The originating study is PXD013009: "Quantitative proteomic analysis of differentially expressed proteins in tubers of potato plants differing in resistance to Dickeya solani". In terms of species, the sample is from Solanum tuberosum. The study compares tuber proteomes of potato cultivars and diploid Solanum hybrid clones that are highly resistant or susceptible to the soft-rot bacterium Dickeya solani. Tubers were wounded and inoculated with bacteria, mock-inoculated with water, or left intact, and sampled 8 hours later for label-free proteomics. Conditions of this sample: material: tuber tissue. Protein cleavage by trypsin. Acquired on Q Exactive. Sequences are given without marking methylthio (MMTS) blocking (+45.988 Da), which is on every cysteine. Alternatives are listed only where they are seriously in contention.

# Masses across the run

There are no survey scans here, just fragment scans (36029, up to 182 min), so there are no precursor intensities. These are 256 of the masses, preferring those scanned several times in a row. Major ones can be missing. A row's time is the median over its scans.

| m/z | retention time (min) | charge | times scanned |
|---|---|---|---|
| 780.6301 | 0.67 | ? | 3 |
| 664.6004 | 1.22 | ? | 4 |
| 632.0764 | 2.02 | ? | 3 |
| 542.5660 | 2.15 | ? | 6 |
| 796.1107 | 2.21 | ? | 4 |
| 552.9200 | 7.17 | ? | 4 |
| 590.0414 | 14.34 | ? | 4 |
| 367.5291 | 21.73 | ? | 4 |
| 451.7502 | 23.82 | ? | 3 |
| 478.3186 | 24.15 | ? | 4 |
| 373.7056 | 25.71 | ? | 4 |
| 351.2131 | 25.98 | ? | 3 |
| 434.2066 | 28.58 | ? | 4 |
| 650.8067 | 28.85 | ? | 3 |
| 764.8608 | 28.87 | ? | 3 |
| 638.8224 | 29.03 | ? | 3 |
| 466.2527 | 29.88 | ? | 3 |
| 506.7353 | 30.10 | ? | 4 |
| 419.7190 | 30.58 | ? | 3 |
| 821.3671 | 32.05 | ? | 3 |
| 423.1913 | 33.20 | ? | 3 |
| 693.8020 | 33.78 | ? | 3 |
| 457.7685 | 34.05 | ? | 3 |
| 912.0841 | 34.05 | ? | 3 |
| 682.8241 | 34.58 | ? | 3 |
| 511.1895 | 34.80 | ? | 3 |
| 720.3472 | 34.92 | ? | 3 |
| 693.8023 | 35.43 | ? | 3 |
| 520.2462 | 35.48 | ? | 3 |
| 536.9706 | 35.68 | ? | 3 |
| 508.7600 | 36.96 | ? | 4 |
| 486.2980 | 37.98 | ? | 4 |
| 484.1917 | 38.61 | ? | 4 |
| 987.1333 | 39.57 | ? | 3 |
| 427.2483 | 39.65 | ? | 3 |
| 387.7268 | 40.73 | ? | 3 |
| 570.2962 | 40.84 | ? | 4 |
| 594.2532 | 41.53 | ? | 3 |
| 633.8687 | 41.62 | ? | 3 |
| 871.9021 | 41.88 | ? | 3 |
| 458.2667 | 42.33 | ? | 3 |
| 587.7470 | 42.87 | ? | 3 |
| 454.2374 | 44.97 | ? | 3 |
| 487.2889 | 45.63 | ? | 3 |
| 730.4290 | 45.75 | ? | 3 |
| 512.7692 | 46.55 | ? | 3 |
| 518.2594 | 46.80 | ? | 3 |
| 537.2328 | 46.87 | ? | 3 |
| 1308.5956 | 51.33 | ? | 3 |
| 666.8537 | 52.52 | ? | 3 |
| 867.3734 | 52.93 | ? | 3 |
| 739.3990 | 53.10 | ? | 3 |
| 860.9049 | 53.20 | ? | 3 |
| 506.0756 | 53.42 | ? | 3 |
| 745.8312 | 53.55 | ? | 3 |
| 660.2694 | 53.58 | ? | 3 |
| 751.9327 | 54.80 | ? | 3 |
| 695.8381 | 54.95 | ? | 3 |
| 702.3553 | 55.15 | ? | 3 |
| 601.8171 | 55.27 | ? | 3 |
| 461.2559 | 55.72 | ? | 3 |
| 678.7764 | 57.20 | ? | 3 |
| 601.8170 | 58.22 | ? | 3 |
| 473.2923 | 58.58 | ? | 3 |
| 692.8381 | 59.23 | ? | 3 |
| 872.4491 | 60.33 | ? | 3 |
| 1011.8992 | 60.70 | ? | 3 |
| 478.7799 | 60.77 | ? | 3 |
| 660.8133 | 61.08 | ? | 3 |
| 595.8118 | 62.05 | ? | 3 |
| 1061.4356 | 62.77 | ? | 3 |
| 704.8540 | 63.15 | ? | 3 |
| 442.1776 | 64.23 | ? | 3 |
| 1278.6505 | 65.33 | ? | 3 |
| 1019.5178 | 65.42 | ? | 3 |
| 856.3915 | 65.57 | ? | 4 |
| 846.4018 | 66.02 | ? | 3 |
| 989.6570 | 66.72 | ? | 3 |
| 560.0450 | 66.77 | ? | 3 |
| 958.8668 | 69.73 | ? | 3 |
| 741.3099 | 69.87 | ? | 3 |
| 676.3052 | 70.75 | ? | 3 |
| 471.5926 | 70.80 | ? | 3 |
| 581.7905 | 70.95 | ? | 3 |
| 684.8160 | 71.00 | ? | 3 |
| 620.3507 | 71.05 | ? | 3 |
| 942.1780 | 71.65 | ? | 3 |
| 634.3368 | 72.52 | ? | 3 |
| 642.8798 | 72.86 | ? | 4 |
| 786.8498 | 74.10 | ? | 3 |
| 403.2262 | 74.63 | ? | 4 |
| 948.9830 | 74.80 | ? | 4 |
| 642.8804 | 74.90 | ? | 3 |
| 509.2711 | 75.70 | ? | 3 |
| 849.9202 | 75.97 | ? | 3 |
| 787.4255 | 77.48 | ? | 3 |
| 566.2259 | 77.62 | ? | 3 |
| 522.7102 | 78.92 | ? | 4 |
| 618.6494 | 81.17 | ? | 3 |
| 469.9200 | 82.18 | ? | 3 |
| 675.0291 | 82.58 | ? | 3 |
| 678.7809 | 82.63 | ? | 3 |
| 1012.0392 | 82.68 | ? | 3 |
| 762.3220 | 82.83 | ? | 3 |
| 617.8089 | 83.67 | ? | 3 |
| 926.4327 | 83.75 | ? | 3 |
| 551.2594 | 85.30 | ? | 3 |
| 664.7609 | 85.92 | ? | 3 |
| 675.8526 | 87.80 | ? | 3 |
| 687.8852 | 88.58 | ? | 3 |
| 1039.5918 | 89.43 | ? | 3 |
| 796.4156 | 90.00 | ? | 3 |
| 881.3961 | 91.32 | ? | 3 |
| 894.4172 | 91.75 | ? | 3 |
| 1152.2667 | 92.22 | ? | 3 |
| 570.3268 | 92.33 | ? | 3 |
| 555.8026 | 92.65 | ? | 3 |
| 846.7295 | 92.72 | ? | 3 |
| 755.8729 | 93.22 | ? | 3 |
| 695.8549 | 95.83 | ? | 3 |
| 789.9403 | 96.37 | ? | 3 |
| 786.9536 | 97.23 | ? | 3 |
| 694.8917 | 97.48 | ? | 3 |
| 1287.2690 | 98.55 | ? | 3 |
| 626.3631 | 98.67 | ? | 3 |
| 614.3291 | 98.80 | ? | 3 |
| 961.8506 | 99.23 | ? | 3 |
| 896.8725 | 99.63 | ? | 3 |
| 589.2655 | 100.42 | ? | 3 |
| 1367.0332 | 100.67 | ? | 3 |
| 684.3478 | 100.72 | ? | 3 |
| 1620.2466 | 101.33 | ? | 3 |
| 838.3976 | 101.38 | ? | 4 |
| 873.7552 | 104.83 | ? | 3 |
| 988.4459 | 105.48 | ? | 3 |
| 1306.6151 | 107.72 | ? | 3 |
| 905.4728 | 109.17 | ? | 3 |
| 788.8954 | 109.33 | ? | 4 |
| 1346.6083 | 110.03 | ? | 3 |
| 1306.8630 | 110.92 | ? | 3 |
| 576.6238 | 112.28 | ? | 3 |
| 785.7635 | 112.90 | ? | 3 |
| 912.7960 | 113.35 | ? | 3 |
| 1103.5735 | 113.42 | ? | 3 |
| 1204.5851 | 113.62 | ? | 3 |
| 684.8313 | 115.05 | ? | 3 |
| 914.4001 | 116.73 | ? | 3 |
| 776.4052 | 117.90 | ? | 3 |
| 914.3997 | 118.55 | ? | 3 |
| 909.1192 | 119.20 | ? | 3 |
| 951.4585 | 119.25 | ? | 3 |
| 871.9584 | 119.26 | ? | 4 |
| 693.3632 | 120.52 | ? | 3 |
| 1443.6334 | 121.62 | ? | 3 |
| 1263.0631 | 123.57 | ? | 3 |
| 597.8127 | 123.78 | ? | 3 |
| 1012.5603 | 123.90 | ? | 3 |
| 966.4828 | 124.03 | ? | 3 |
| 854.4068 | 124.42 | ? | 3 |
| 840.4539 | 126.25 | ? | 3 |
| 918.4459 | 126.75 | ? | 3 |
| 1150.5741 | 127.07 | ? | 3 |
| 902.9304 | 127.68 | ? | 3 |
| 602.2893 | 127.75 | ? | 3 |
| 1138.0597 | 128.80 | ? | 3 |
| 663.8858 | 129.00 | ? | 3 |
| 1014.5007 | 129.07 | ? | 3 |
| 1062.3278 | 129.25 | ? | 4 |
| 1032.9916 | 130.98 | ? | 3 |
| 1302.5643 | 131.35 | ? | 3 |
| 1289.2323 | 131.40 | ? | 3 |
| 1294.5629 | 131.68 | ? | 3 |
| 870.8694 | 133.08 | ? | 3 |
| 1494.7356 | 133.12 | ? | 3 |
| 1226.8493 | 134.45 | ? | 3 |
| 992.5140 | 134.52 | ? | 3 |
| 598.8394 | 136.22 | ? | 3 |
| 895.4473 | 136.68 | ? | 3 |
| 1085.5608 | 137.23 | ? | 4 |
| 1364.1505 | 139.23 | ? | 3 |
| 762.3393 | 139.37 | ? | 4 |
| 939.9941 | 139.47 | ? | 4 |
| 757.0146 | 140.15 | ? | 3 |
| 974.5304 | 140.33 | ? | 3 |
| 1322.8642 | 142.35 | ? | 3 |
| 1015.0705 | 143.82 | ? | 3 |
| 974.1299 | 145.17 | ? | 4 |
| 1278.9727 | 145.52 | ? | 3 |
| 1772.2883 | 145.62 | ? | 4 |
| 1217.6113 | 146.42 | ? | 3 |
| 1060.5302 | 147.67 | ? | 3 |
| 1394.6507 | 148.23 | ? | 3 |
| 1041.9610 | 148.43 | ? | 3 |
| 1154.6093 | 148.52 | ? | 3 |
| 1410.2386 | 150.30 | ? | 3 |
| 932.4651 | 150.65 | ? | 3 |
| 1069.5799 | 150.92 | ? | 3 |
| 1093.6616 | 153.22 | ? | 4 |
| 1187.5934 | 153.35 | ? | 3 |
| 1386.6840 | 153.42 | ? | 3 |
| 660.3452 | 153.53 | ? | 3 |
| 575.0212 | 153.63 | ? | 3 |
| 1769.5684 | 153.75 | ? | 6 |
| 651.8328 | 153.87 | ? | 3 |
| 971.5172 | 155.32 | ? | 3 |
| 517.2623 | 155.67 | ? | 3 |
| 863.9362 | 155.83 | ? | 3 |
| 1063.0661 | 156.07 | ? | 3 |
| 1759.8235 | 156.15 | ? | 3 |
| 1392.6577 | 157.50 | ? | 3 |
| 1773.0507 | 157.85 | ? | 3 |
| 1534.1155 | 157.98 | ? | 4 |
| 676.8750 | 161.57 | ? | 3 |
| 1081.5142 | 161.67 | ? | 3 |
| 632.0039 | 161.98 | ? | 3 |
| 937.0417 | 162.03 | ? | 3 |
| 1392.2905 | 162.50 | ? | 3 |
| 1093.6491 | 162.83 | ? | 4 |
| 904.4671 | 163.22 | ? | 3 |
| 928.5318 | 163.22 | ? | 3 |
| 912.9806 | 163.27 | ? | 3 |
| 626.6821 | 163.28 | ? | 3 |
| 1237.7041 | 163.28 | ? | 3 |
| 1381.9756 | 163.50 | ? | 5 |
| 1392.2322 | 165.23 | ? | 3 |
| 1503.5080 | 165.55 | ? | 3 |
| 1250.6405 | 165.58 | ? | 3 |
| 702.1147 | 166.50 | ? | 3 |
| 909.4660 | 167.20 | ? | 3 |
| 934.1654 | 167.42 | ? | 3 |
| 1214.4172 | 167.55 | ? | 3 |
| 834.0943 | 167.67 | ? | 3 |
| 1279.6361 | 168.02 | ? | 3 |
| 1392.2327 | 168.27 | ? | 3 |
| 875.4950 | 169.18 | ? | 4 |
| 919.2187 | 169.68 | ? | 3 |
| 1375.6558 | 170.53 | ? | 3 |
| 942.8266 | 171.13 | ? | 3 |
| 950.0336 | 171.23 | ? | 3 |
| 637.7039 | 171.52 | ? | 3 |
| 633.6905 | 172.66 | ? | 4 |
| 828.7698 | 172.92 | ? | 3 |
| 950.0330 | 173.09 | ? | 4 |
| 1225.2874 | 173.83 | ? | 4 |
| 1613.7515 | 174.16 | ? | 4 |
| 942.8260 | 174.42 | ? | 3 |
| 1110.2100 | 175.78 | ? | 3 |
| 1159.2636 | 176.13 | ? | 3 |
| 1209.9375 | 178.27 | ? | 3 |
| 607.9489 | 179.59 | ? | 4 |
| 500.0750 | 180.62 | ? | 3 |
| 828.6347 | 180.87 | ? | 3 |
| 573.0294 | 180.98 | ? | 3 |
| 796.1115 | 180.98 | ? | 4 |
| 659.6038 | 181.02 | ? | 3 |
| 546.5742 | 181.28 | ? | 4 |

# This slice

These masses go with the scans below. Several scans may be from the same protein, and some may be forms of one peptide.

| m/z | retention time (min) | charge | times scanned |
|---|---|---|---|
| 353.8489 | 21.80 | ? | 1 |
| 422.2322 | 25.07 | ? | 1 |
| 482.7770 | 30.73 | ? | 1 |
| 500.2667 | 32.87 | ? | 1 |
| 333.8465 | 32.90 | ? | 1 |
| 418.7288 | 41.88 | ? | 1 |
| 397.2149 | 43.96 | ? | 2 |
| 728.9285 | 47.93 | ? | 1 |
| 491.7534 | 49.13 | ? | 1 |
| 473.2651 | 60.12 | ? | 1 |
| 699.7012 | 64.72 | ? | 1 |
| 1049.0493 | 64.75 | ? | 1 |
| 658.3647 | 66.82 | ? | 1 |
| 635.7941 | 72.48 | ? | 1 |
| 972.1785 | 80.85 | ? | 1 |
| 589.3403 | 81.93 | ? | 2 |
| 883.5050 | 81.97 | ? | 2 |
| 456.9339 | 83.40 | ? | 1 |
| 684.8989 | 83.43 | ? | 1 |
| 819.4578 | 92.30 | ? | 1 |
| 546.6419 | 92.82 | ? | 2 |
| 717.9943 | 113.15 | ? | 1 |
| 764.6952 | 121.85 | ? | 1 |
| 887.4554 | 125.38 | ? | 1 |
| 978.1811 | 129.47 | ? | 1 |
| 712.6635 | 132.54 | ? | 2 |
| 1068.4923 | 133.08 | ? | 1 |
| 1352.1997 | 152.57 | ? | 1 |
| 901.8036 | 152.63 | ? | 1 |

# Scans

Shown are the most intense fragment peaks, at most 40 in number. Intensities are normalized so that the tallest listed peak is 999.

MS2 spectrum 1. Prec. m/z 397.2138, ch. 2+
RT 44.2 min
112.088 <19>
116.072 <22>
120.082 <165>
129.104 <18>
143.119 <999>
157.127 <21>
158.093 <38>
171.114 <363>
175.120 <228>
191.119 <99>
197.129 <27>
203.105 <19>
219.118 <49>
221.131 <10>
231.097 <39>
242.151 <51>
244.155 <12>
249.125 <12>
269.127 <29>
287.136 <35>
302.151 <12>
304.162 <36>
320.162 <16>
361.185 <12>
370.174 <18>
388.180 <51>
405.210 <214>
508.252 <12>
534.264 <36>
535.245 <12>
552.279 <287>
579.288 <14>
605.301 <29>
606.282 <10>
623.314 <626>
Peaks accounted for: 112.088 is R-NH3 immonium, 120.082 is F immonium, 143.119 is a2, 158.093 is y1-NH3, 171.114 is b2, 175.120 is y1, 203.105 is TE-CO internal, 221.131 is FT-CO internal, 231.097 is TE internal, 242.151 is b3, 249.125 is FT internal, 287.136 is y2-NH3, 302.151 is AFT-H2O internal, 304.162 is y2, 320.162 is AFT internal, 388.180 is y3-NH3, 405.210 is y3, 534.264 is y4-H2O, 552.279 is y4, 605.301 is y5-H2O, 623.314 is y5
Leading candidate: GLAFTER 0.99

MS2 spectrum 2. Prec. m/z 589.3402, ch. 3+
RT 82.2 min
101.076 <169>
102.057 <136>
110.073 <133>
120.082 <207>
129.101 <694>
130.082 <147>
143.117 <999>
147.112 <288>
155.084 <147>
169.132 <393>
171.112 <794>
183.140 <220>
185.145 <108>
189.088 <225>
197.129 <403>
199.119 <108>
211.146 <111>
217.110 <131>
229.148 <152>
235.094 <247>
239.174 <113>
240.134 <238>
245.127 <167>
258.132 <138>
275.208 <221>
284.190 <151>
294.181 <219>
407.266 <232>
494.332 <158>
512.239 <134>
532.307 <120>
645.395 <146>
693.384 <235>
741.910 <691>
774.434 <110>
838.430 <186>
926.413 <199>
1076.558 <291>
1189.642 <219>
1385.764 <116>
Peaks accounted for: 129.101 is y1-H2O, 143.117 is a2, 147.112 is y1, 169.132 is PV-CO internal, 171.112 is b2, 197.129 is PV internal, 275.208 is y2, 294.181 is PPV internal, 407.266 is LPPV internal, 532.307 is y4, 645.395 is y5, 693.384 is y12²⁺, 741.910 is y13²⁺, 774.434 is y6, 1076.558 is y9, 1189.642 is y10, 1385.764 is y12
Leading candidate: GLLPPVISSQELQEKK 0.99

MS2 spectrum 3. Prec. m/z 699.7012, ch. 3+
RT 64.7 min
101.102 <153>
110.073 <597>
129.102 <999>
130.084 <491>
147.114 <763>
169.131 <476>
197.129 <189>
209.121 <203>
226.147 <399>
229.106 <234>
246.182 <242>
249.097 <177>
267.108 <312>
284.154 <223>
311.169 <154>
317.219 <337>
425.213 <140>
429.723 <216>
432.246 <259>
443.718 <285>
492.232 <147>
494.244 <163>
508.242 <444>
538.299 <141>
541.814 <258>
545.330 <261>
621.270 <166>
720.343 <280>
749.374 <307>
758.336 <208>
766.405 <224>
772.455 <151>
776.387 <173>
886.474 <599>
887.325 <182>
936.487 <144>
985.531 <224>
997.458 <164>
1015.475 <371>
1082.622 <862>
Peaks accounted for: 110.073 is H immonium, 129.102 is y1-H2O, 147.114 is y1, 197.129 is PV internal, 246.182 is y2, 249.097 is HE-H2O internal, 267.108 is HE internal, 317.219 is y3, 425.213 is PVNN internal, 432.246 is y4, 443.718 is b7²⁺, 492.232 is PWAH internal, 508.242 is b8²⁺, 538.299 is PVNNL internal, 541.814 is y10²⁺, 545.330 is y5, 720.343 is b12²⁺, 749.374 is b6, 758.336 is PWAHEH internal, 772.455 is y7, 997.458 is b8-H2O, 1015.475 is b8, 1082.622 is y10
Leading candidate: KPWAHEHEPVNNLLDAVK 0.99

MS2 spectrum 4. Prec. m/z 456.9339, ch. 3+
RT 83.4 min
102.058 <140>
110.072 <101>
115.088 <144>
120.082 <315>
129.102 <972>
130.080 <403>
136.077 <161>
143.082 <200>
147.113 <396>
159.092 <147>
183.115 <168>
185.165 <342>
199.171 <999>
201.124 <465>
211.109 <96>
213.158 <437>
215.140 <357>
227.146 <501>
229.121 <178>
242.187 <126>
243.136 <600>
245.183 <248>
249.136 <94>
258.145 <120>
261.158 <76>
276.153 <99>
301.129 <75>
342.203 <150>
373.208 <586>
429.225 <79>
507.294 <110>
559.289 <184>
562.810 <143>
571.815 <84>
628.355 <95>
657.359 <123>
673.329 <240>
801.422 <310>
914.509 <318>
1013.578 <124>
Peaks accounted for: 129.102 is y1-H2O, 147.113 is y1, 159.092 is W immonium, 258.145 is y2-H2O, 276.153 is y2, 342.203 is LEV internal, 373.208 is y3, 429.225 is KNW internal, 507.294 is y8²⁺, 559.289 is y4, 562.810 is y9-H2O²⁺, 571.815 is y9²⁺, 628.355 is y10²⁺, 673.329 is y5, 801.422 is y6, 914.509 is y7, 1013.578 is y8
Leading candidate: ILEVLKNWPEK 0.99

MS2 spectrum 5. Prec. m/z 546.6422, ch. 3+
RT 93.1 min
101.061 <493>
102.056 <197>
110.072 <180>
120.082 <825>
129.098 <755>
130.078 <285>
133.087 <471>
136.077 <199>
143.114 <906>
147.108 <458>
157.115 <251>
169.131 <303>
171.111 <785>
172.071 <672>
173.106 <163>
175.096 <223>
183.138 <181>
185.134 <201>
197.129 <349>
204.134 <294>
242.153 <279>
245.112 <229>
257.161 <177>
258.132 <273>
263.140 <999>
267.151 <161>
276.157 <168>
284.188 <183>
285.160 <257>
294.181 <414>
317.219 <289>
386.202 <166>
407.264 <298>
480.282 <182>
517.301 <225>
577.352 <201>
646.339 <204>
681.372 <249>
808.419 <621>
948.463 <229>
Against scan 2, the neutral mass is about 128.09 Da lighter. The peaks in common include scan 2's b2. Shifted by that mass: scan 2's y5 to 517.301 (y4 here), y6 to 646.339 (y5 here), y9 to 948.463 (y8 here).
Peaks accounted for: 102.056 is E immonium, 171.111 is b2, 276.157 is y2, 386.202 is y3-H2O, 517.301 is y4, 646.339 is y5, 948.463 is y8
Leading candidate: GLLPPVISSQELQEK 0.90

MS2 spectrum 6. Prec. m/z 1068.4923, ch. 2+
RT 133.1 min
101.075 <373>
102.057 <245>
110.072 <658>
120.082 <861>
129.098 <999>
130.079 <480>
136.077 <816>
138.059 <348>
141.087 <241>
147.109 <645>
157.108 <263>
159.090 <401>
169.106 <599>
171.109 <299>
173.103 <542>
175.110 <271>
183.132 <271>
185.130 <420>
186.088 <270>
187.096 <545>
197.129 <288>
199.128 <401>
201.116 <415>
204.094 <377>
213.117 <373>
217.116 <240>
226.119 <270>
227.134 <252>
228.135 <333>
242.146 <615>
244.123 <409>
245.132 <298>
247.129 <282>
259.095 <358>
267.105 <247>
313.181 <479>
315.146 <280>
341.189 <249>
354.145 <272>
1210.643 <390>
Peaks accounted for: 110.072 is H immonium, 120.082 is F immonium, 136.077 is Y immonium
Leading candidate: ATGQEYYDFLHEFMSAVK 0.60; anything else 0.40

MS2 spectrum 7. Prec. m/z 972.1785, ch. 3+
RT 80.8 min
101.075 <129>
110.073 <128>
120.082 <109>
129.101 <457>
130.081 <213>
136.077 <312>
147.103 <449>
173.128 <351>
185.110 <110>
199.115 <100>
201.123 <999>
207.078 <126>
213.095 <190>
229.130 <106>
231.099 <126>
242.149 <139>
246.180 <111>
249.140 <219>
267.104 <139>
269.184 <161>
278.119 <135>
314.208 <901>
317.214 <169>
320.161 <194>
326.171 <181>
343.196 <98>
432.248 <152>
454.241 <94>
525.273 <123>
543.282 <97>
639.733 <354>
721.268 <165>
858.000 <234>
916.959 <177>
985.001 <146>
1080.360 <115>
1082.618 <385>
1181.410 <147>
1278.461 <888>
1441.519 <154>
Compared with scan 3, the neutral mass is about 817.43 Da heavier. Recurring here: scan 3's y2, y3, y4 and y10. Moved by the same mass, divided by the ion's charge: that scan's b8²⁺ to 916.959 (b15²⁺ here).
Peaks accounted for: 110.073 is H immonium, 120.082 is F immonium, 129.101 is y1-H2O, 231.099 is b2, 246.180 is y2, 317.214 is y3, 326.171 is b3-H2O, 432.248 is y4, 525.273 is b5-H2O, 543.282 is b5, 916.959 is b15²⁺, 985.001 is y17²⁺, 1082.618 is y10
Leading candidate: ETLQAFKKPWAHEHEPVNNLLDAVK 0.90

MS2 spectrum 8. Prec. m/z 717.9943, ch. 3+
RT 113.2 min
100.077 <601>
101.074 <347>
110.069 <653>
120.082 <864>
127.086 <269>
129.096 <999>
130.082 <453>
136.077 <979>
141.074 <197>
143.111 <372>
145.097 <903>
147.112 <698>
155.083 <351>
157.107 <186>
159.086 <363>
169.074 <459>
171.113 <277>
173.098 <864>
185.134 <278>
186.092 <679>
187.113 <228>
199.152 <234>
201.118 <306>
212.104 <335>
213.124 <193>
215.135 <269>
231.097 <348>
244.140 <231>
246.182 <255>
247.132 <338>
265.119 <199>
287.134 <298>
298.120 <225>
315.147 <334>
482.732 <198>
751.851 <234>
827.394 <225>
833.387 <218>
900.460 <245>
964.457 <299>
Peaks accounted for: 110.069 is H immonium, 120.082 is F immonium, 136.077 is Y immonium, 145.097 is a2, 147.112 is y1, 155.083 is b2-H2O, 212.104 is b3-H2O, 246.182 is y2, 287.134 is TGQ internal, 482.732 is y8²⁺, 751.851 is y12²⁺, 827.394 is y7, 833.387 is y13²⁺, 900.460 is y8-CH4SO, 964.457 is y8
Leading candidate: ATGQEYYDFLHEFM[+15.9949]SAVK 0.90

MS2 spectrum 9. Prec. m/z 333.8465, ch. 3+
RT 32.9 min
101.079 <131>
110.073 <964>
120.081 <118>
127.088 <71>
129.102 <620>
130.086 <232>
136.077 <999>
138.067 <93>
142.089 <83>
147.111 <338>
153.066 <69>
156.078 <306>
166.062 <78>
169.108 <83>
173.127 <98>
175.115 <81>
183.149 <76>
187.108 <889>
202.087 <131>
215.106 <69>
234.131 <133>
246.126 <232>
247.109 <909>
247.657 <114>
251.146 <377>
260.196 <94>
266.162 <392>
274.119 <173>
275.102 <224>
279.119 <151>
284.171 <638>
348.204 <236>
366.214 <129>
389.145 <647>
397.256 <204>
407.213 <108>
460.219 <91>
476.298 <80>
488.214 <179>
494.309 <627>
Peaks accounted for: 110.073 is H immonium, 129.102 is y1-H2O, 130.086 is y1-NH3, 136.077 is Y immonium, 147.111 is y1, 247.657 is y4²⁺, 266.162 is y2-H2O, 274.119 is b2-H2O, 275.102 is b2-NH3, 284.171 is y2, 348.204 is PLH internal, 389.145 is b3-H2O, 397.256 is y3, 476.298 is y4-H2O, 488.214 is b4-H2O, 494.309 is y4
Leading candidate: QYDVPLHK 0.99

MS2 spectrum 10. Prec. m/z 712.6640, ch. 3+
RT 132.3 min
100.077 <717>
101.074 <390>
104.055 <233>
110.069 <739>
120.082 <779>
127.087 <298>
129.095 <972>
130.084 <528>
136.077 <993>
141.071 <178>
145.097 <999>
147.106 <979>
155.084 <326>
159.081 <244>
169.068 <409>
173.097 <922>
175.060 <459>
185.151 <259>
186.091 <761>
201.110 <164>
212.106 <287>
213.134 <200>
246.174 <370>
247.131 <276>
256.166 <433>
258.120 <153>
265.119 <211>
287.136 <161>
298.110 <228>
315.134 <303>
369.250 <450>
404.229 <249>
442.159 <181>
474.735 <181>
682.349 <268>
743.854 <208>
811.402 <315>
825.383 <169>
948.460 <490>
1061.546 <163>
Relative to scan 8, the neutral mass is about 15.99 Da lighter. Moved by the same mass, divided by the ion's charge: scan 8's y7 to 811.402, y8 to 948.460, y8²⁺ to 474.735, y12²⁺ to 743.854, y13²⁺ to 825.383.
Peaks accounted for: 104.055 is M immonium, 110.069 is H immonium, 120.082 is F immonium, 130.084 is y1-NH3, 136.077 is Y immonium, 145.097 is a2, 155.084 is b2-H2O, 212.106 is b3-H2O, 287.136 is TGQ internal, 442.159 is YYD internal, 474.735 is y8²⁺, 743.854 is y12²⁺, 811.402 is y7, 825.383 is y13²⁺, 948.460 is y8, 1061.546 is y9
Leading candidate: ATGQEYYDFLHEFMSAVK 0.90

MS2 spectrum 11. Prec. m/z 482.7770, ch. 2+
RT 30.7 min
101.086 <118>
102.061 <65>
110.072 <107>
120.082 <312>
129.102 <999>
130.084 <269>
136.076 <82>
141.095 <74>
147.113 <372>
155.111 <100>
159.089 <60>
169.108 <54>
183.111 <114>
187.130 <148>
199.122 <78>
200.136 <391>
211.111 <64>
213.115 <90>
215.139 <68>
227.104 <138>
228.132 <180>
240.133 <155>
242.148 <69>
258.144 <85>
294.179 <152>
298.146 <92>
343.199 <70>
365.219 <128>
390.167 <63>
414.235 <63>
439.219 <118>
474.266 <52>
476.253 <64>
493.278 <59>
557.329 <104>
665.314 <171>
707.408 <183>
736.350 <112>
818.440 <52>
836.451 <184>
Peaks accounted for: 120.082 is F immonium, 129.102 is y1-H2O, 147.113 is y1, 240.133 is b2-H2O, 258.144 is b2, 294.179 is y2, 343.199 is TLQ internal, 365.219 is y3, 414.235 is TLQA internal, 474.266 is p-NH3²⁺, 476.253 is y4-NH3, 493.278 is y4, 707.408 is y6, 818.440 is b7, 836.451 is y7
Leading candidate: KETLQAFK 0.99

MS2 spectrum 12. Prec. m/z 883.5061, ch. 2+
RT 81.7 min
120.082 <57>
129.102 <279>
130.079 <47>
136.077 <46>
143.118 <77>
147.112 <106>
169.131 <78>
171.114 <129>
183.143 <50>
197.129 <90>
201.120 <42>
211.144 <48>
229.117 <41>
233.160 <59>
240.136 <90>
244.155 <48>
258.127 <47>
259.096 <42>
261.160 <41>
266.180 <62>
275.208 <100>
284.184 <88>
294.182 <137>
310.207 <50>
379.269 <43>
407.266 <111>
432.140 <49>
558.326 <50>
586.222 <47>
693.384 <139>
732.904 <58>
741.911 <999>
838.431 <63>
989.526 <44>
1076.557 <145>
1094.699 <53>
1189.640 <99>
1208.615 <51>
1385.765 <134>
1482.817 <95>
Same neutral mass as scan 2, at another charge. Shared peaks include scan 2's b2, y1, y2, y9, y10, y12, y12²⁺ and y13²⁺.
Peaks accounted for: 129.102 is y1-H2O, 143.118 is a2, 147.112 is y1, 171.114 is b2, 197.129 is PV internal, 211.144 is LP internal, 275.208 is y2, 294.182 is PPV internal, 407.266 is LPPV internal, 693.384 is y12²⁺, 732.904 is y13-H2O²⁺, 741.911 is y13²⁺, 989.526 is y8, 1076.557 is y9, 1189.640 is y10, 1385.765 is y12, 1482.817 is y13
Leading candidate: GLLPPVISSQELQEKK 0.99

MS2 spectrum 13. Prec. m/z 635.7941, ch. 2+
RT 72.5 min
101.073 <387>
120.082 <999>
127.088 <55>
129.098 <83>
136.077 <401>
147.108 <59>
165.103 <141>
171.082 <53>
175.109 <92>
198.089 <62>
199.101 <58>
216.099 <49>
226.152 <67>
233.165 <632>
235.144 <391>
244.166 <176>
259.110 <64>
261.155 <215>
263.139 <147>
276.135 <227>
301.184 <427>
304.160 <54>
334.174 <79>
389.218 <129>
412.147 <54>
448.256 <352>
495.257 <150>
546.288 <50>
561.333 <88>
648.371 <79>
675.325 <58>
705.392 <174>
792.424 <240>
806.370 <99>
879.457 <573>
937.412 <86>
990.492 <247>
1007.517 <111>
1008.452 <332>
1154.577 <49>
Peaks accounted for: 136.077 is Y immonium, 235.144 is a2, 263.139 is b2, 304.160 is y2, 334.174 is b3, 546.288 is y4, 675.325 is y5, 806.370 is y6, 937.412 is y7, 1008.452 is y8
Leading candidate: YVAMMELEER 0.99
Probably co-isolated: IFQSSGSIFGPK (2+), giving 244.166 is y2, 389.218 is b3, 448.256 is y4, 648.371 is y6, 705.392 is y7, 792.424 is y8, 879.457 is y9, 1007.517 is y10, 1154.577 is y11

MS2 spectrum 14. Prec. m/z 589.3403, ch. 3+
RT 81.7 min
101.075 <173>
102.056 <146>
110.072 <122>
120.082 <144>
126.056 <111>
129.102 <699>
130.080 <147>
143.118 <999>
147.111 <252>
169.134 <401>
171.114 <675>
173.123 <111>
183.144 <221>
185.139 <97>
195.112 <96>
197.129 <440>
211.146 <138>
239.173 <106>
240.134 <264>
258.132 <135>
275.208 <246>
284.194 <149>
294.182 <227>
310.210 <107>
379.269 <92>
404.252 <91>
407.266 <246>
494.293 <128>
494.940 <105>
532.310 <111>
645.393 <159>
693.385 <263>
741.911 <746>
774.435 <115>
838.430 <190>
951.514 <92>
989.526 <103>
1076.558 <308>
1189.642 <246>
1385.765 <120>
The same precursor as scan 2. The peaks in common include scan 2's y4, y5, y6, y9, y10, y12, y12²⁺ and y13²⁺.
Peaks accounted for: 102.056 is E immonium, 129.102 is y1-H2O, 143.118 is a2, 147.111 is y1, 169.134 is PV-CO internal, 171.114 is b2, 195.112 is PP internal, 197.129 is PV internal, 211.146 is LP internal, 275.208 is y2, 284.194 is b3, 294.182 is PPV internal, 310.210 is PVI internal, 404.252 is y3, 407.266 is LPPV internal, 494.940 is y13³⁺, 532.310 is y4, 645.393 is y5, 693.385 is y12²⁺, 741.911 is y13²⁺, 774.435 is y6, 989.526 is y8, 1076.558 is y9, 1189.642 is y10, 1385.765 is y12
Leading candidate: GLLPPVISSQELQEKK 0.99

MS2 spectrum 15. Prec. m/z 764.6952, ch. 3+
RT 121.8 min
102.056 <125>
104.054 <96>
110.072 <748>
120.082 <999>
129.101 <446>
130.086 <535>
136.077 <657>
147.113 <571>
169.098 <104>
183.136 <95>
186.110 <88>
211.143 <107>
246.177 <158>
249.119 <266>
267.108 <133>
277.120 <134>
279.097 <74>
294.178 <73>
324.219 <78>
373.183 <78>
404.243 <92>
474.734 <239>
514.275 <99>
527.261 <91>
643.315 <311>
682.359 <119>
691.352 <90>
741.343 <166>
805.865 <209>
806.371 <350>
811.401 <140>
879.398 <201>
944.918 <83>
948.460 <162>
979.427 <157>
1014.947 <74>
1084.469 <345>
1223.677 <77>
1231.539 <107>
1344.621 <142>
Against scan 10, this peptide measures about 156.09 Da heavier. Recurring here: scan 10's y7, y8 and y8²⁺.
Peaks accounted for: 102.056 is E immonium, 104.054 is M immonium, 110.072 is H immonium, 120.082 is F immonium, 129.101 is y1-H2O, 130.086 is y1-NH3, 136.077 is Y immonium, 147.113 is y1, 267.108 is HE internal, 277.120 is EF internal, 279.097 is YD internal, 474.734 is y8²⁺, 514.275 is b5, 527.261 is FLHE internal, 643.315 is b6, 682.359 is y6, 741.343 is b12²⁺, 805.865 is b13²⁺, 806.371 is b7, 811.401 is y7, 879.398 is b14²⁺, 944.918 is b15²⁺, 948.460 is y8, 979.427 is b16-H2O²⁺, 1014.947 is b17-H2O²⁺, 1084.469 is b9, 1231.539 is b10, 1344.621 is b11
Leading candidate: RATGQEYYDFLHEFMSAVK 0.99

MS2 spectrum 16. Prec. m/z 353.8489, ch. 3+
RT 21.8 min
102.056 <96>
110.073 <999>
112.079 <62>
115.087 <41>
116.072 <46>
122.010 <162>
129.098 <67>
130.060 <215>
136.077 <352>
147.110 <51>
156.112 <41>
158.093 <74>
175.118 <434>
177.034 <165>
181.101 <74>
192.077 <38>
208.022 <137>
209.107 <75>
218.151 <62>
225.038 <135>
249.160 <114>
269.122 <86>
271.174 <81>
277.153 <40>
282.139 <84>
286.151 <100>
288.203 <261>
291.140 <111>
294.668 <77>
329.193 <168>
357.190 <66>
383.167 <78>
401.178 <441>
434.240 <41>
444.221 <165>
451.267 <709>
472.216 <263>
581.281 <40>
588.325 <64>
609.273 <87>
Peaks accounted for: 102.056 is a1, 110.073 is H immonium, 136.077 is Y immonium, 158.093 is y1-NH3, 175.118 is y1, 249.160 is YL-CO internal, 269.122 is b2-NH3, 271.174 is y2-NH3, 277.153 is YL internal, 286.151 is b2, 288.203 is y2, 294.668 is y4²⁺, 383.167 is b3-H2O, 401.178 is b3, 434.240 is y3-NH3, 444.221 is a4, 451.267 is y3, 472.216 is b4, 581.281 is a5, 588.325 is y4, 609.273 is b5
Leading candidate: ERDAHYLR 0.99

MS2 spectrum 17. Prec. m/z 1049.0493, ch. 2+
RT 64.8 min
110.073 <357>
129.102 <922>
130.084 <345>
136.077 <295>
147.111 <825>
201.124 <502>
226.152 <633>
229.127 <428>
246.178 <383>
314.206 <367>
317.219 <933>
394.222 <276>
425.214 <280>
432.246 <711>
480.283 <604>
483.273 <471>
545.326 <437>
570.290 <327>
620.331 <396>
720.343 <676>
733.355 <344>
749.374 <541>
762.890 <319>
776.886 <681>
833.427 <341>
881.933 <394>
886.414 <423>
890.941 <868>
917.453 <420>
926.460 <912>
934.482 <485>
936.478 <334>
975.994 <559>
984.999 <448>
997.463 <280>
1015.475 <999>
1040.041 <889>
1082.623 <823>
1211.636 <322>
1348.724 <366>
The same neutral mass as scan 3, at another charge and at about the same time. Shared peaks include that scan's b8, b12²⁺, y1, y2, y3, y4, y5 and y10.
Peaks accounted for: 110.073 is H immonium, 129.102 is y1-H2O, 130.084 is y1-NH3, 147.111 is y1, 226.152 is b2, 246.178 is y2, 317.219 is y3, 394.222 is b3-H2O, 425.214 is PVNN internal, 432.246 is y4, 483.273 is b4, 545.326 is y5, 620.331 is b5, 720.343 is b12²⁺, 749.374 is b6, 776.886 is b13²⁺, 833.427 is b14²⁺, 881.933 is b15-H2O²⁺, 890.941 is b15²⁺, 917.453 is b16-H2O²⁺, 926.460 is b16²⁺, 936.478 is y16²⁺, 975.994 is b17²⁺, 984.999 is y17²⁺, 997.463 is b8-H2O, 1015.475 is b8, 1040.041 is p-H2O²⁺, 1082.623 is y10, 1348.724 is y12
Leading candidate: KPWAHEHEPVNNLLDAVK 0.99

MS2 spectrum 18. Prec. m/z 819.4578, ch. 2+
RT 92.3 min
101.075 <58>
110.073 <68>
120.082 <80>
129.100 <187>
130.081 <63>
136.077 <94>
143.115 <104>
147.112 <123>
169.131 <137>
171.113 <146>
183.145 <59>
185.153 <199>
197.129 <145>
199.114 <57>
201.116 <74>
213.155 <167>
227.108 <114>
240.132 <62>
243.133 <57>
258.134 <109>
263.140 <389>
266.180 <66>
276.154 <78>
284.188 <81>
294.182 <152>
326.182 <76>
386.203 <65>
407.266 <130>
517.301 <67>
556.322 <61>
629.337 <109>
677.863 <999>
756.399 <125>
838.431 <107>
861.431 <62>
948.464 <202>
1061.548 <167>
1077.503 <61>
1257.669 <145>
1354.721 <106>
Same neutral mass as scan 5, at another charge. Recurring here: that scan's b2, y2, y4 and y8.
Peaks accounted for: 147.112 is y1, 171.113 is b2, 197.129 is PV internal, 243.133 is EL internal, 276.154 is y2, 294.182 is PPV internal, 386.203 is y3-H2O, 407.266 is LPPV internal, 517.301 is y4, 629.337 is y11²⁺, 677.863 is y12²⁺, 861.431 is y7, 948.464 is y8, 1061.548 is y9, 1257.669 is y11, 1354.721 is y12
Leading candidate: GLLPPVISSQELQEK 0.99

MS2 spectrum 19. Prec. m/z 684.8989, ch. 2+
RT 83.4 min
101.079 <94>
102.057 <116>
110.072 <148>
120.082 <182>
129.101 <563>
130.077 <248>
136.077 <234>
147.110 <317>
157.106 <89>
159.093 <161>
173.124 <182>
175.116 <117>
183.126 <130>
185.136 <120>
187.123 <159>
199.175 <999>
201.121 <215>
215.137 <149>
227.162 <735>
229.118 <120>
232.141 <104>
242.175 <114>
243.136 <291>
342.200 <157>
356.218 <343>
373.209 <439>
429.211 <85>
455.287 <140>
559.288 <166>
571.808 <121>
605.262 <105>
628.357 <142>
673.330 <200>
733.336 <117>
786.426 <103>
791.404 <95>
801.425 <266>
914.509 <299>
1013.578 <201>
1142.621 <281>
The same neutral mass as scan 4, in a different charge state and at about the same time. Shared peaks include scan 4's y3, y4, y5, y6, y7, y8, y9²⁺ and y10²⁺.
Peaks accounted for: 102.057 is E immonium, 129.101 is y1-H2O, 147.110 is y1, 159.093 is W immonium, 342.200 is LEV internal, 356.218 is b3, 373.209 is y3, 455.287 is b4, 559.288 is y4, 571.808 is y9²⁺, 628.357 is y10²⁺, 673.330 is y5, 801.425 is y6, 914.509 is y7, 1013.578 is y8, 1142.621 is y9
Leading candidate: ILEVLKNWPEK 0.99

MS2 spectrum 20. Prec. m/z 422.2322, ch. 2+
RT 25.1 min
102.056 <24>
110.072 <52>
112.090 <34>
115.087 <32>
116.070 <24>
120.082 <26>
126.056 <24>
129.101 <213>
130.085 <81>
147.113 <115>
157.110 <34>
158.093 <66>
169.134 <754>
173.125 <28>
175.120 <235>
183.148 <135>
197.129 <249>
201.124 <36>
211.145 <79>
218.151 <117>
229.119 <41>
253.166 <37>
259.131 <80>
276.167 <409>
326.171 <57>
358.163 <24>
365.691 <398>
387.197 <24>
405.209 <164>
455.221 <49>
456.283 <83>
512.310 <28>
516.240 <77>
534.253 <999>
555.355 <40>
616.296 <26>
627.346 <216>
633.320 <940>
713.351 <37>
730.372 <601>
Peaks accounted for: 102.056 is E immonium, 157.110 is y1-H2O, 158.093 is y1-NH3, 169.134 is PV-CO internal, 175.120 is y1, 183.148 is a2, 197.129 is PV internal, 201.124 is VE-CO internal, 211.145 is b2, 229.119 is VE internal, 276.167 is y2, 326.171 is PVE internal, 358.163 is VEE internal, 365.691 is y6²⁺, 387.197 is y3-H2O, 405.209 is y3, 516.240 is y4-H2O, 534.253 is y4, 616.296 is y5-NH3, 633.320 is y5, 713.351 is y6-NH3, 730.372 is y6
Leading candidate: IPVEETR 0.99

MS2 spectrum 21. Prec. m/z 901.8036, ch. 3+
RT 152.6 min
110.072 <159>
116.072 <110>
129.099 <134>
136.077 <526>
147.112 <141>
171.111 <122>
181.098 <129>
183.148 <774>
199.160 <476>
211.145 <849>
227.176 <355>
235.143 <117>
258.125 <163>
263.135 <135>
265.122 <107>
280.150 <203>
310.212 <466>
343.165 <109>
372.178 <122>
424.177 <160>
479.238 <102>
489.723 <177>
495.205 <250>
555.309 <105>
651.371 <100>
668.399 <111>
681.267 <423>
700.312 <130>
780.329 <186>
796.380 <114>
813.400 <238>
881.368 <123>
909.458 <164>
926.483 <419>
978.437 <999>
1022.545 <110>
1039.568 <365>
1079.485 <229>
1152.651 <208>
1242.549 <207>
Peaks accounted for: 136.077 is Y immonium, 147.112 is y1, 183.148 is LP-CO internal, 211.145 is LP internal, 227.176 is b2, 310.212 is PIV internal, 372.178 is EEL internal, 489.723 is y9²⁺, 495.205 is y4, 651.371 is b6-NH3, 668.399 is b6, 681.267 is y6, 909.458 is b8-NH3, 926.483 is b8, 978.437 is y9, 1022.545 is b9-NH3, 1039.568 is b9, 1079.485 is y10, 1152.651 is b10, 1242.549 is y11
Leading candidate: LLIDNVEELLPIVYTPTVGEACQK 0.99

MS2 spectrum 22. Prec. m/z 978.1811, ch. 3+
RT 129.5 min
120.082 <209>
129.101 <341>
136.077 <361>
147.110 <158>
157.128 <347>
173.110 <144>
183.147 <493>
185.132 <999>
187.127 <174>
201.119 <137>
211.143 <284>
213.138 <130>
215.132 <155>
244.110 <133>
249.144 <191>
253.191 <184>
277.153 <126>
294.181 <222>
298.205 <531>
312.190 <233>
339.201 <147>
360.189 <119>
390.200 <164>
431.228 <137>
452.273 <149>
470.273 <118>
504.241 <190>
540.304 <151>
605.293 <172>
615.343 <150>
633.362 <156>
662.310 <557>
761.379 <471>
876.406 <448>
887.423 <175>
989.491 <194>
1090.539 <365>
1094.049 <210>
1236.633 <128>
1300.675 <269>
Peaks accounted for: 129.101 is y1-H2O, 136.077 is Y immonium, 244.110 is y4-NH3²⁺, 294.181 is PIT-H2O internal, 312.190 is PIT internal, 390.200 is y3, 504.241 is y4, 540.304 is PITID internal, 605.293 is y5, 633.362 is b6, 662.310 is y6, 761.379 is y7, 876.406 is y8, 989.491 is y9, 1090.539 is y10, 1094.049 is y21²⁺, 1236.633 is y24²⁺, 1300.675 is y12
Leading candidate: LALYTALGGVRPSACLPITIDVGTNNEK 0.90

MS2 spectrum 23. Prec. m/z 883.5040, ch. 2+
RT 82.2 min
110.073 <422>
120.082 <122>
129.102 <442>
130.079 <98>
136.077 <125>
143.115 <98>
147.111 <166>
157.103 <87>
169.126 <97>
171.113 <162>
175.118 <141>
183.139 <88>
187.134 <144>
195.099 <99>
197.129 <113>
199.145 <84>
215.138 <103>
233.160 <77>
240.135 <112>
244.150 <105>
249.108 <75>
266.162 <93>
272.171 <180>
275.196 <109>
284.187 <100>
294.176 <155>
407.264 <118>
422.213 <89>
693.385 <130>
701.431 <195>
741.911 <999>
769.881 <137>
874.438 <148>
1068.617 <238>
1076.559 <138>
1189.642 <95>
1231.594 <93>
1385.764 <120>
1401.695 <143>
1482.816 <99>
Same precursor as scan 12. Recurring here: that scan's b2, y1, y9, y10, y12, y12²⁺, y13 and y13²⁺.
Peaks accounted for: 129.102 is y1-H2O, 147.111 is y1, 171.113 is b2, 407.264 is LPPV internal, 693.385 is y12²⁺, 741.911 is y13²⁺, 1076.559 is y9, 1189.642 is y10, 1385.764 is y12, 1482.816 is y13
Leading candidate: GLLPPVISSQELQEKK 0.90

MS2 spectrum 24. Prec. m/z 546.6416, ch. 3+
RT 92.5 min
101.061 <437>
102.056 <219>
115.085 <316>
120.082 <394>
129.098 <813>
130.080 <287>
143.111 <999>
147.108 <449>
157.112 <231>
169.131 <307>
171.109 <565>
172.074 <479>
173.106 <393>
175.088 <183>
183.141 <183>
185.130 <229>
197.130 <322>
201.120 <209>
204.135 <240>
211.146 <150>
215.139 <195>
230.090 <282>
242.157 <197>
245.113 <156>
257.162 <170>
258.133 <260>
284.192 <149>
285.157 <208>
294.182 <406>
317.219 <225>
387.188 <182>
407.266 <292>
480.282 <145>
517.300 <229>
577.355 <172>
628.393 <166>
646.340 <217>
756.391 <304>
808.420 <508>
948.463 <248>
Same precursor as scan 5. Shared peaks include scan 5's y4, y5 and y8.
Peaks accounted for: 102.056 is E immonium, 284.192 is b3, 387.188 is y3-NH3, 517.300 is y4, 646.340 is y5, 756.391 is y6-H2O, 948.463 is y8
Leading candidate: GLLPPVISSQELQEK 0.90

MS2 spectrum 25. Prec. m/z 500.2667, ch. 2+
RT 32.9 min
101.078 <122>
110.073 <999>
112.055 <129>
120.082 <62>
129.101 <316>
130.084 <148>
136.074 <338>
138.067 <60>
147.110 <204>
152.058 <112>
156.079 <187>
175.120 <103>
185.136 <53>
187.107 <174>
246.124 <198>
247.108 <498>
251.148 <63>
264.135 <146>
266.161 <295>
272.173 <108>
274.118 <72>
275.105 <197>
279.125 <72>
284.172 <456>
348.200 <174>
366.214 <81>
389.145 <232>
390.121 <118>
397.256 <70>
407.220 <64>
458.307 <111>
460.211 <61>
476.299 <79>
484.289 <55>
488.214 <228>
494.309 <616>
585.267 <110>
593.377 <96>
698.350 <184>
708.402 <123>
Same neutral mass as scan 9, at another charge and at about the same time. The peaks in common include scan 9's y1, y2, y3 and y4.
Peaks accounted for: 110.073 is H immonium, 129.101 is y1-H2O, 130.084 is y1-NH3, 136.074 is Y immonium, 147.110 is y1, 251.148 is LH internal, 264.135 is a2, 266.161 is y2-H2O, 274.118 is b2-H2O, 275.105 is b2-NH3, 284.172 is y2, 389.145 is b3-H2O, 397.256 is y3, 476.299 is y4-H2O, 488.214 is b4-H2O, 494.309 is y4, 585.267 is b5-H2O, 593.377 is y5, 698.350 is b6-H2O, 708.402 is y6
Leading candidate: QYDVPLHK 0.99

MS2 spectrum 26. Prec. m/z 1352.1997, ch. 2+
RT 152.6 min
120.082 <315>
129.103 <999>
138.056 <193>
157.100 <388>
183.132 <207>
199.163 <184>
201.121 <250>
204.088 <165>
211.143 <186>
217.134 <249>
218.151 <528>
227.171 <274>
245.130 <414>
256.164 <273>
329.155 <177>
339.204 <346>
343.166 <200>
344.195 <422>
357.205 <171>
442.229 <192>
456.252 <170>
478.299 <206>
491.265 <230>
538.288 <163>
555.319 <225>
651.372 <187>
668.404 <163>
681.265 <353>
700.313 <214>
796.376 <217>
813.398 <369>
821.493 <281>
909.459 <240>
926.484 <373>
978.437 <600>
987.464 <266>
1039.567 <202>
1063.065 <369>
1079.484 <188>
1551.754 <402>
Same neutral mass as scan 21, at another charge and at about the same time. Recurring here: that scan's b8, b9, y6, y9 and y10.
Peaks accounted for: 129.103 is y1-H2O, 442.229 is IDNV internal, 651.372 is b6-NH3, 681.265 is y6, 909.459 is b8-NH3, 926.484 is b8, 978.437 is y9, 1039.567 is b9, 1079.484 is y10, 1551.754 is y14
Leading candidate: LLIDNVEELLPIVYTPTVGEACQK 0.90

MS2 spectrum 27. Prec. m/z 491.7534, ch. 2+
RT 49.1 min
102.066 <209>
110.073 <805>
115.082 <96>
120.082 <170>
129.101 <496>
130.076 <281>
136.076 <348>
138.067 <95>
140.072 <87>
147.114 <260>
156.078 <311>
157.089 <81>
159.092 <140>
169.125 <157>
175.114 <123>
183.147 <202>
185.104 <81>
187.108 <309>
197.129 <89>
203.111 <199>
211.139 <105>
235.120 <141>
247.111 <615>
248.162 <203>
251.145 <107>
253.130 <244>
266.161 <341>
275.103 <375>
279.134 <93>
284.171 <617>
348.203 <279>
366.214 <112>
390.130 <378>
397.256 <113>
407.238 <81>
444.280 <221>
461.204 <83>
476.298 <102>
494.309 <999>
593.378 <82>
Against scan 9, this peptide measures about 17.03 Da lighter. The peaks in common include scan 9's y1, y2, y3 and y4.
Peaks accounted for: 110.073 is H immonium, 129.101 is y1-H2O, 136.076 is Y immonium, 147.114 is y1, 197.129 is VP internal, 247.111 is a2, 266.161 is y2-H2O, 275.103 is b2, 284.171 is y2, 348.203 is PLH internal, 390.130 is b3, 397.256 is y3, 476.298 is y4-H2O, 494.309 is y4, 593.378 is y5
Leading candidate: [-17.0265]-QYDVPLHK 0.99

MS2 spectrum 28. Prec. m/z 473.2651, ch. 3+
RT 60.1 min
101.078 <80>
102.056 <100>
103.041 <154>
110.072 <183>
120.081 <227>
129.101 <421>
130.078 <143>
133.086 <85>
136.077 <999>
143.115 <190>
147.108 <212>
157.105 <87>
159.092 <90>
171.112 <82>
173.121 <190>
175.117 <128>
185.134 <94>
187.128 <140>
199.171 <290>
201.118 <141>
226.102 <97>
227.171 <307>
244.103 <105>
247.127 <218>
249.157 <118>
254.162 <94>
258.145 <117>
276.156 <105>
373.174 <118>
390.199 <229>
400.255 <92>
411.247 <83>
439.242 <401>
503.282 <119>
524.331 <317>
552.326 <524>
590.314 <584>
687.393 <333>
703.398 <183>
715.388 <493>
Peaks accounted for: 102.056 is E immonium, 129.101 is y1-H2O, 136.077 is Y immonium, 171.112 is GL internal, 254.162 is b2, 258.145 is y2-H2O, 276.156 is y2, 373.174 is y3-NH3, 390.199 is y3, 411.247 is a4, 439.242 is b4, 503.282 is y4, 524.331 is a5, 552.326 is b5, 590.314 is y5, 687.393 is a6, 703.398 is y6, 715.388 is b6
Leading candidate: RPQGLYISLNEK 0.99

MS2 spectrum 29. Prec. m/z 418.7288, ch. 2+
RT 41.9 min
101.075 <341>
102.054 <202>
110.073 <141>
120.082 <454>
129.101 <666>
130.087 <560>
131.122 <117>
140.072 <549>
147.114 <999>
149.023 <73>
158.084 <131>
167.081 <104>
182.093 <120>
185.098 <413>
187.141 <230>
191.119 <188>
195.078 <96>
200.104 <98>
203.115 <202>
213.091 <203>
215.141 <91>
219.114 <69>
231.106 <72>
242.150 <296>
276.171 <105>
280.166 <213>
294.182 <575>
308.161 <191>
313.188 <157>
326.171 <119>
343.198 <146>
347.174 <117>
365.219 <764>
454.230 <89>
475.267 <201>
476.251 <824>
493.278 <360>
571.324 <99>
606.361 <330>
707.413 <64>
Relative to scan 11, this peptide measures about 128.10 Da lighter. The peaks in common include scan 11's y1, y2, y3, y4 and y6.
Peaks accounted for: 102.054 is a1, 120.082 is F immonium, 129.101 is y1-H2O, 130.087 is y1-NH3, 147.114 is y1, 191.119 is AF-CO internal, 200.104 is QA internal, 213.091 is b2-H2O, 215.141 is TL internal, 219.114 is AF internal, 242.150 is LQ internal, 276.171 is y2-H2O, 294.182 is y2, 313.188 is LQA internal, 326.171 is b3-H2O, 343.198 is TLQ internal, 347.174 is QAF internal, 365.219 is y3, 454.230 is b4-H2O, 475.267 is y4-H2O, 476.251 is y4-NH3, 493.278 is y4, 606.361 is y5, 707.413 is y6
Leading candidate: ETLQAFK 0.99

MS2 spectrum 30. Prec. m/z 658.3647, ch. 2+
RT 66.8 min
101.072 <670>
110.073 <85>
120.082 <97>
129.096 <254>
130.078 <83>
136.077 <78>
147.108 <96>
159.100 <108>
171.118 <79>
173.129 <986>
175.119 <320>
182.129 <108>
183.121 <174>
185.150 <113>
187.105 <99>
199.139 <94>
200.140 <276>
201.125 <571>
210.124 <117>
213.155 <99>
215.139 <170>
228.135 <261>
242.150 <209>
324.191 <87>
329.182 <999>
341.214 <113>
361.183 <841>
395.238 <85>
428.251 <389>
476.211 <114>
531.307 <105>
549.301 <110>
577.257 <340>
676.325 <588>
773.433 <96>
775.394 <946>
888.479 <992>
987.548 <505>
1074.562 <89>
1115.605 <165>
Peaks accounted for: 101.072 is Q immonium, 173.129 is a2, 175.119 is y1, 200.140 is QV-CO internal, 201.125 is b2, 228.135 is QV internal, 242.150 is IQ internal, 329.182 is b3, 361.183 is y3, 428.251 is b4, 476.211 is y4, 549.301 is y10-H2O²⁺, 577.257 is y5, 676.325 is y6, 775.394 is y7, 888.479 is y8, 987.548 is y9, 1115.605 is y10
Leading candidate: SIQVIVVTDGER 0.99

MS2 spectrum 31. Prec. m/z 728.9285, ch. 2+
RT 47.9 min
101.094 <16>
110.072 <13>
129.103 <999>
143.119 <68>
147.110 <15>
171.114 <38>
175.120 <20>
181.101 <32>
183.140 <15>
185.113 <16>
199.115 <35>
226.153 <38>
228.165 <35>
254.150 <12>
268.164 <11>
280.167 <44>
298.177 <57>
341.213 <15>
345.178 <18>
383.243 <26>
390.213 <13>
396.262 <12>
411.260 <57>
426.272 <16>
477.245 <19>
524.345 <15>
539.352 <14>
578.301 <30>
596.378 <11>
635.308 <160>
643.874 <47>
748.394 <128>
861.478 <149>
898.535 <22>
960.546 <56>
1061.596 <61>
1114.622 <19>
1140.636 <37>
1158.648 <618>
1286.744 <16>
Peaks accounted for: 143.119 is a2, 171.114 is b2, 175.120 is y1, 226.153 is KP internal, 280.167 is PTV-H2O internal, 298.177 is PTV internal, 390.213 is y4, 396.262 is b4, 411.260 is PTVL internal, 426.272 is VKPT internal, 477.245 is y5, 524.345 is PTVLI internal, 596.378 is b6, 635.308 is y7, 643.874 is y13²⁺, 748.394 is y8, 861.478 is y9, 960.546 is y10, 1061.596 is y11, 1140.636 is y12-H2O, 1158.648 is y12, 1286.744 is y13
Leading candidate: AVKPTVLIGTSGTGR 0.99

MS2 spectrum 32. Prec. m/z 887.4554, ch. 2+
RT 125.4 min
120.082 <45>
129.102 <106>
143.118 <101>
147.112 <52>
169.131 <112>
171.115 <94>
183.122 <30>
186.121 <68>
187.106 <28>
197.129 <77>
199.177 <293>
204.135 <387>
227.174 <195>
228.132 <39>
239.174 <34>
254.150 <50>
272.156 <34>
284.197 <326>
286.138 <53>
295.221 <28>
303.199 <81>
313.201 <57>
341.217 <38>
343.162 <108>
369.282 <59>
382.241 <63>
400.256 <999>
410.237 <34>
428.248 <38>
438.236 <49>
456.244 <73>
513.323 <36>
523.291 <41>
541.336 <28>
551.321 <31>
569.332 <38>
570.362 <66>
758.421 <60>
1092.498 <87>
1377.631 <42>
Peaks accounted for: 129.102 is y1-H2O, 147.112 is y1, 169.131 is PV-CO internal, 187.106 is y2-NH3, 197.129 is PV internal, 199.177 is a2, 204.135 is y2, 227.174 is b2, 228.132 is GLG internal, 254.150 is PVG internal, 284.197 is b3, 286.138 is LGD internal, 303.199 is y3, 341.217 is LGLG internal, 343.162 is GLGD internal, 400.256 is y4, 541.336 is a6, 551.321 is b6-H2O, 569.332 is b6, 570.362 is y6, 758.421 is y8, 1092.498 is y11, 1377.631 is y14
Leading candidate: ILGLGDLGCQGMGIPVGK 0.99

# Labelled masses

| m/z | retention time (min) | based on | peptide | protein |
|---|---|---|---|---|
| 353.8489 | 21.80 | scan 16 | ERDAHYLR | Malic enzyme (M1D7J7) |
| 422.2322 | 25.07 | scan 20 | IPVEETR | Malic enzyme (M1D7J7) |
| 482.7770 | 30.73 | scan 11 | KETLQAFK | Malic enzyme (M1D7J7) |
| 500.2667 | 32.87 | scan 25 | QYDVPLHK | Malic enzyme (M1D7J7) |
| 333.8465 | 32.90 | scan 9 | QYDVPLHK | Malic enzyme (M1D7J7) |
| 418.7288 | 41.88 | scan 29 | ETLQAFK | Malic enzyme (M1D7J7) |
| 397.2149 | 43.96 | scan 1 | GLAFTER | Malic enzyme (M1D7J7) |
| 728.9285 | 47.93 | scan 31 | AVKPTVLIGTSGTGR | Malic enzyme (M1D7J7) |
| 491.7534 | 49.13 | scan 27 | [-17.0265]-QYDVPLHK | Malic enzyme (M1D7J7) |
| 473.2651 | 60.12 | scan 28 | RPQGLYISLNEK | Malic enzyme (M1D7J7) |
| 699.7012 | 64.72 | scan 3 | KPWAHEHEPVNNLLDAVK | Malic enzyme (M1D7J7) |
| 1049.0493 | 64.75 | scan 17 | KPWAHEHEPVNNLLDAVK | Malic enzyme (M1D7J7) |
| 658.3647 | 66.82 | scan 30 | SIQVIVVTDGER | Malic enzyme (M1D7J7) |
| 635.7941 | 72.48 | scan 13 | YVAMMELEER | Malic enzyme (M1D7J7) |
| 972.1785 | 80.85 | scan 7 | ETLQAFKKPWAHEHEPVNNLLDAVK | Malic enzyme (M1D7J7) |
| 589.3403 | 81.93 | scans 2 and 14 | GLLPPVISSQELQEKK | Malic enzyme (M1D7J7) |
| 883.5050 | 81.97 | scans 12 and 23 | GLLPPVISSQELQEKK | Malic enzyme (M1D7J7) |
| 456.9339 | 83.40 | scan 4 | ILEVLKNWPEK | Malic enzyme (M1D7J7) |
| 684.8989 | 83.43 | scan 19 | ILEVLKNWPEK | Malic enzyme (M1D7J7) |
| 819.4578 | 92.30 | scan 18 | GLLPPVISSQELQEK | Malic enzyme (M1D7J7) |
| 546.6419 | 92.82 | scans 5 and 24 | GLLPPVISSQELQEK | Malic enzyme (M1D7J7) |
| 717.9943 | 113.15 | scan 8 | ATGQEYYDFLHEFM[+15.9949]SAVK | Malic enzyme (M1D7J7) |
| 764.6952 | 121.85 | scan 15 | RATGQEYYDFLHEFMSAVK | Malic enzyme (M1D7J7) |
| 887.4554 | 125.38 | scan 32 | ILGLGDLGCQGMGIPVGK | Malic enzyme (M1D7J7) |
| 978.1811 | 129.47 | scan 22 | LALYTALGGVRPSACLPITIDVGTNNEK | Malic enzyme (M1D7J7) |
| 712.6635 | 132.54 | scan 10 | ATGQEYYDFLHEFMSAVK | Malic enzyme (M1D7J7) |
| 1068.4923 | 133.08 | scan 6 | ATGQEYYDFLHEFMSAVK (uncertain) | Malic enzyme (M1D7J7), if the peptide is right |
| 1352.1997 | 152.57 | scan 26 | LLIDNVEELLPIVYTPTVGEACQK | Malic enzyme (M1D7J7) |
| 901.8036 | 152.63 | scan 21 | LLIDNVEELLPIVYTPTVGEACQK | Malic enzyme (M1D7J7) |

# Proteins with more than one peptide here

- Scans 1, 2, 3, 4, 5, 7, 8, 9, 10, 11, 12, 13, 14, 15, 16, 17, 18, 19, 20, 21, 22, 23, 24, 25, 26, 27, 28, 29, 30, 31 and 32: 20 peptides of Malic enzyme (LOC102580952, M1D7J7). These scans cover residues 52-82, 89-106, 114-137, 144-155, 158-226, 240-258, 348-354 and 371-411 of its 579 residues. Scan 6 may belong here too.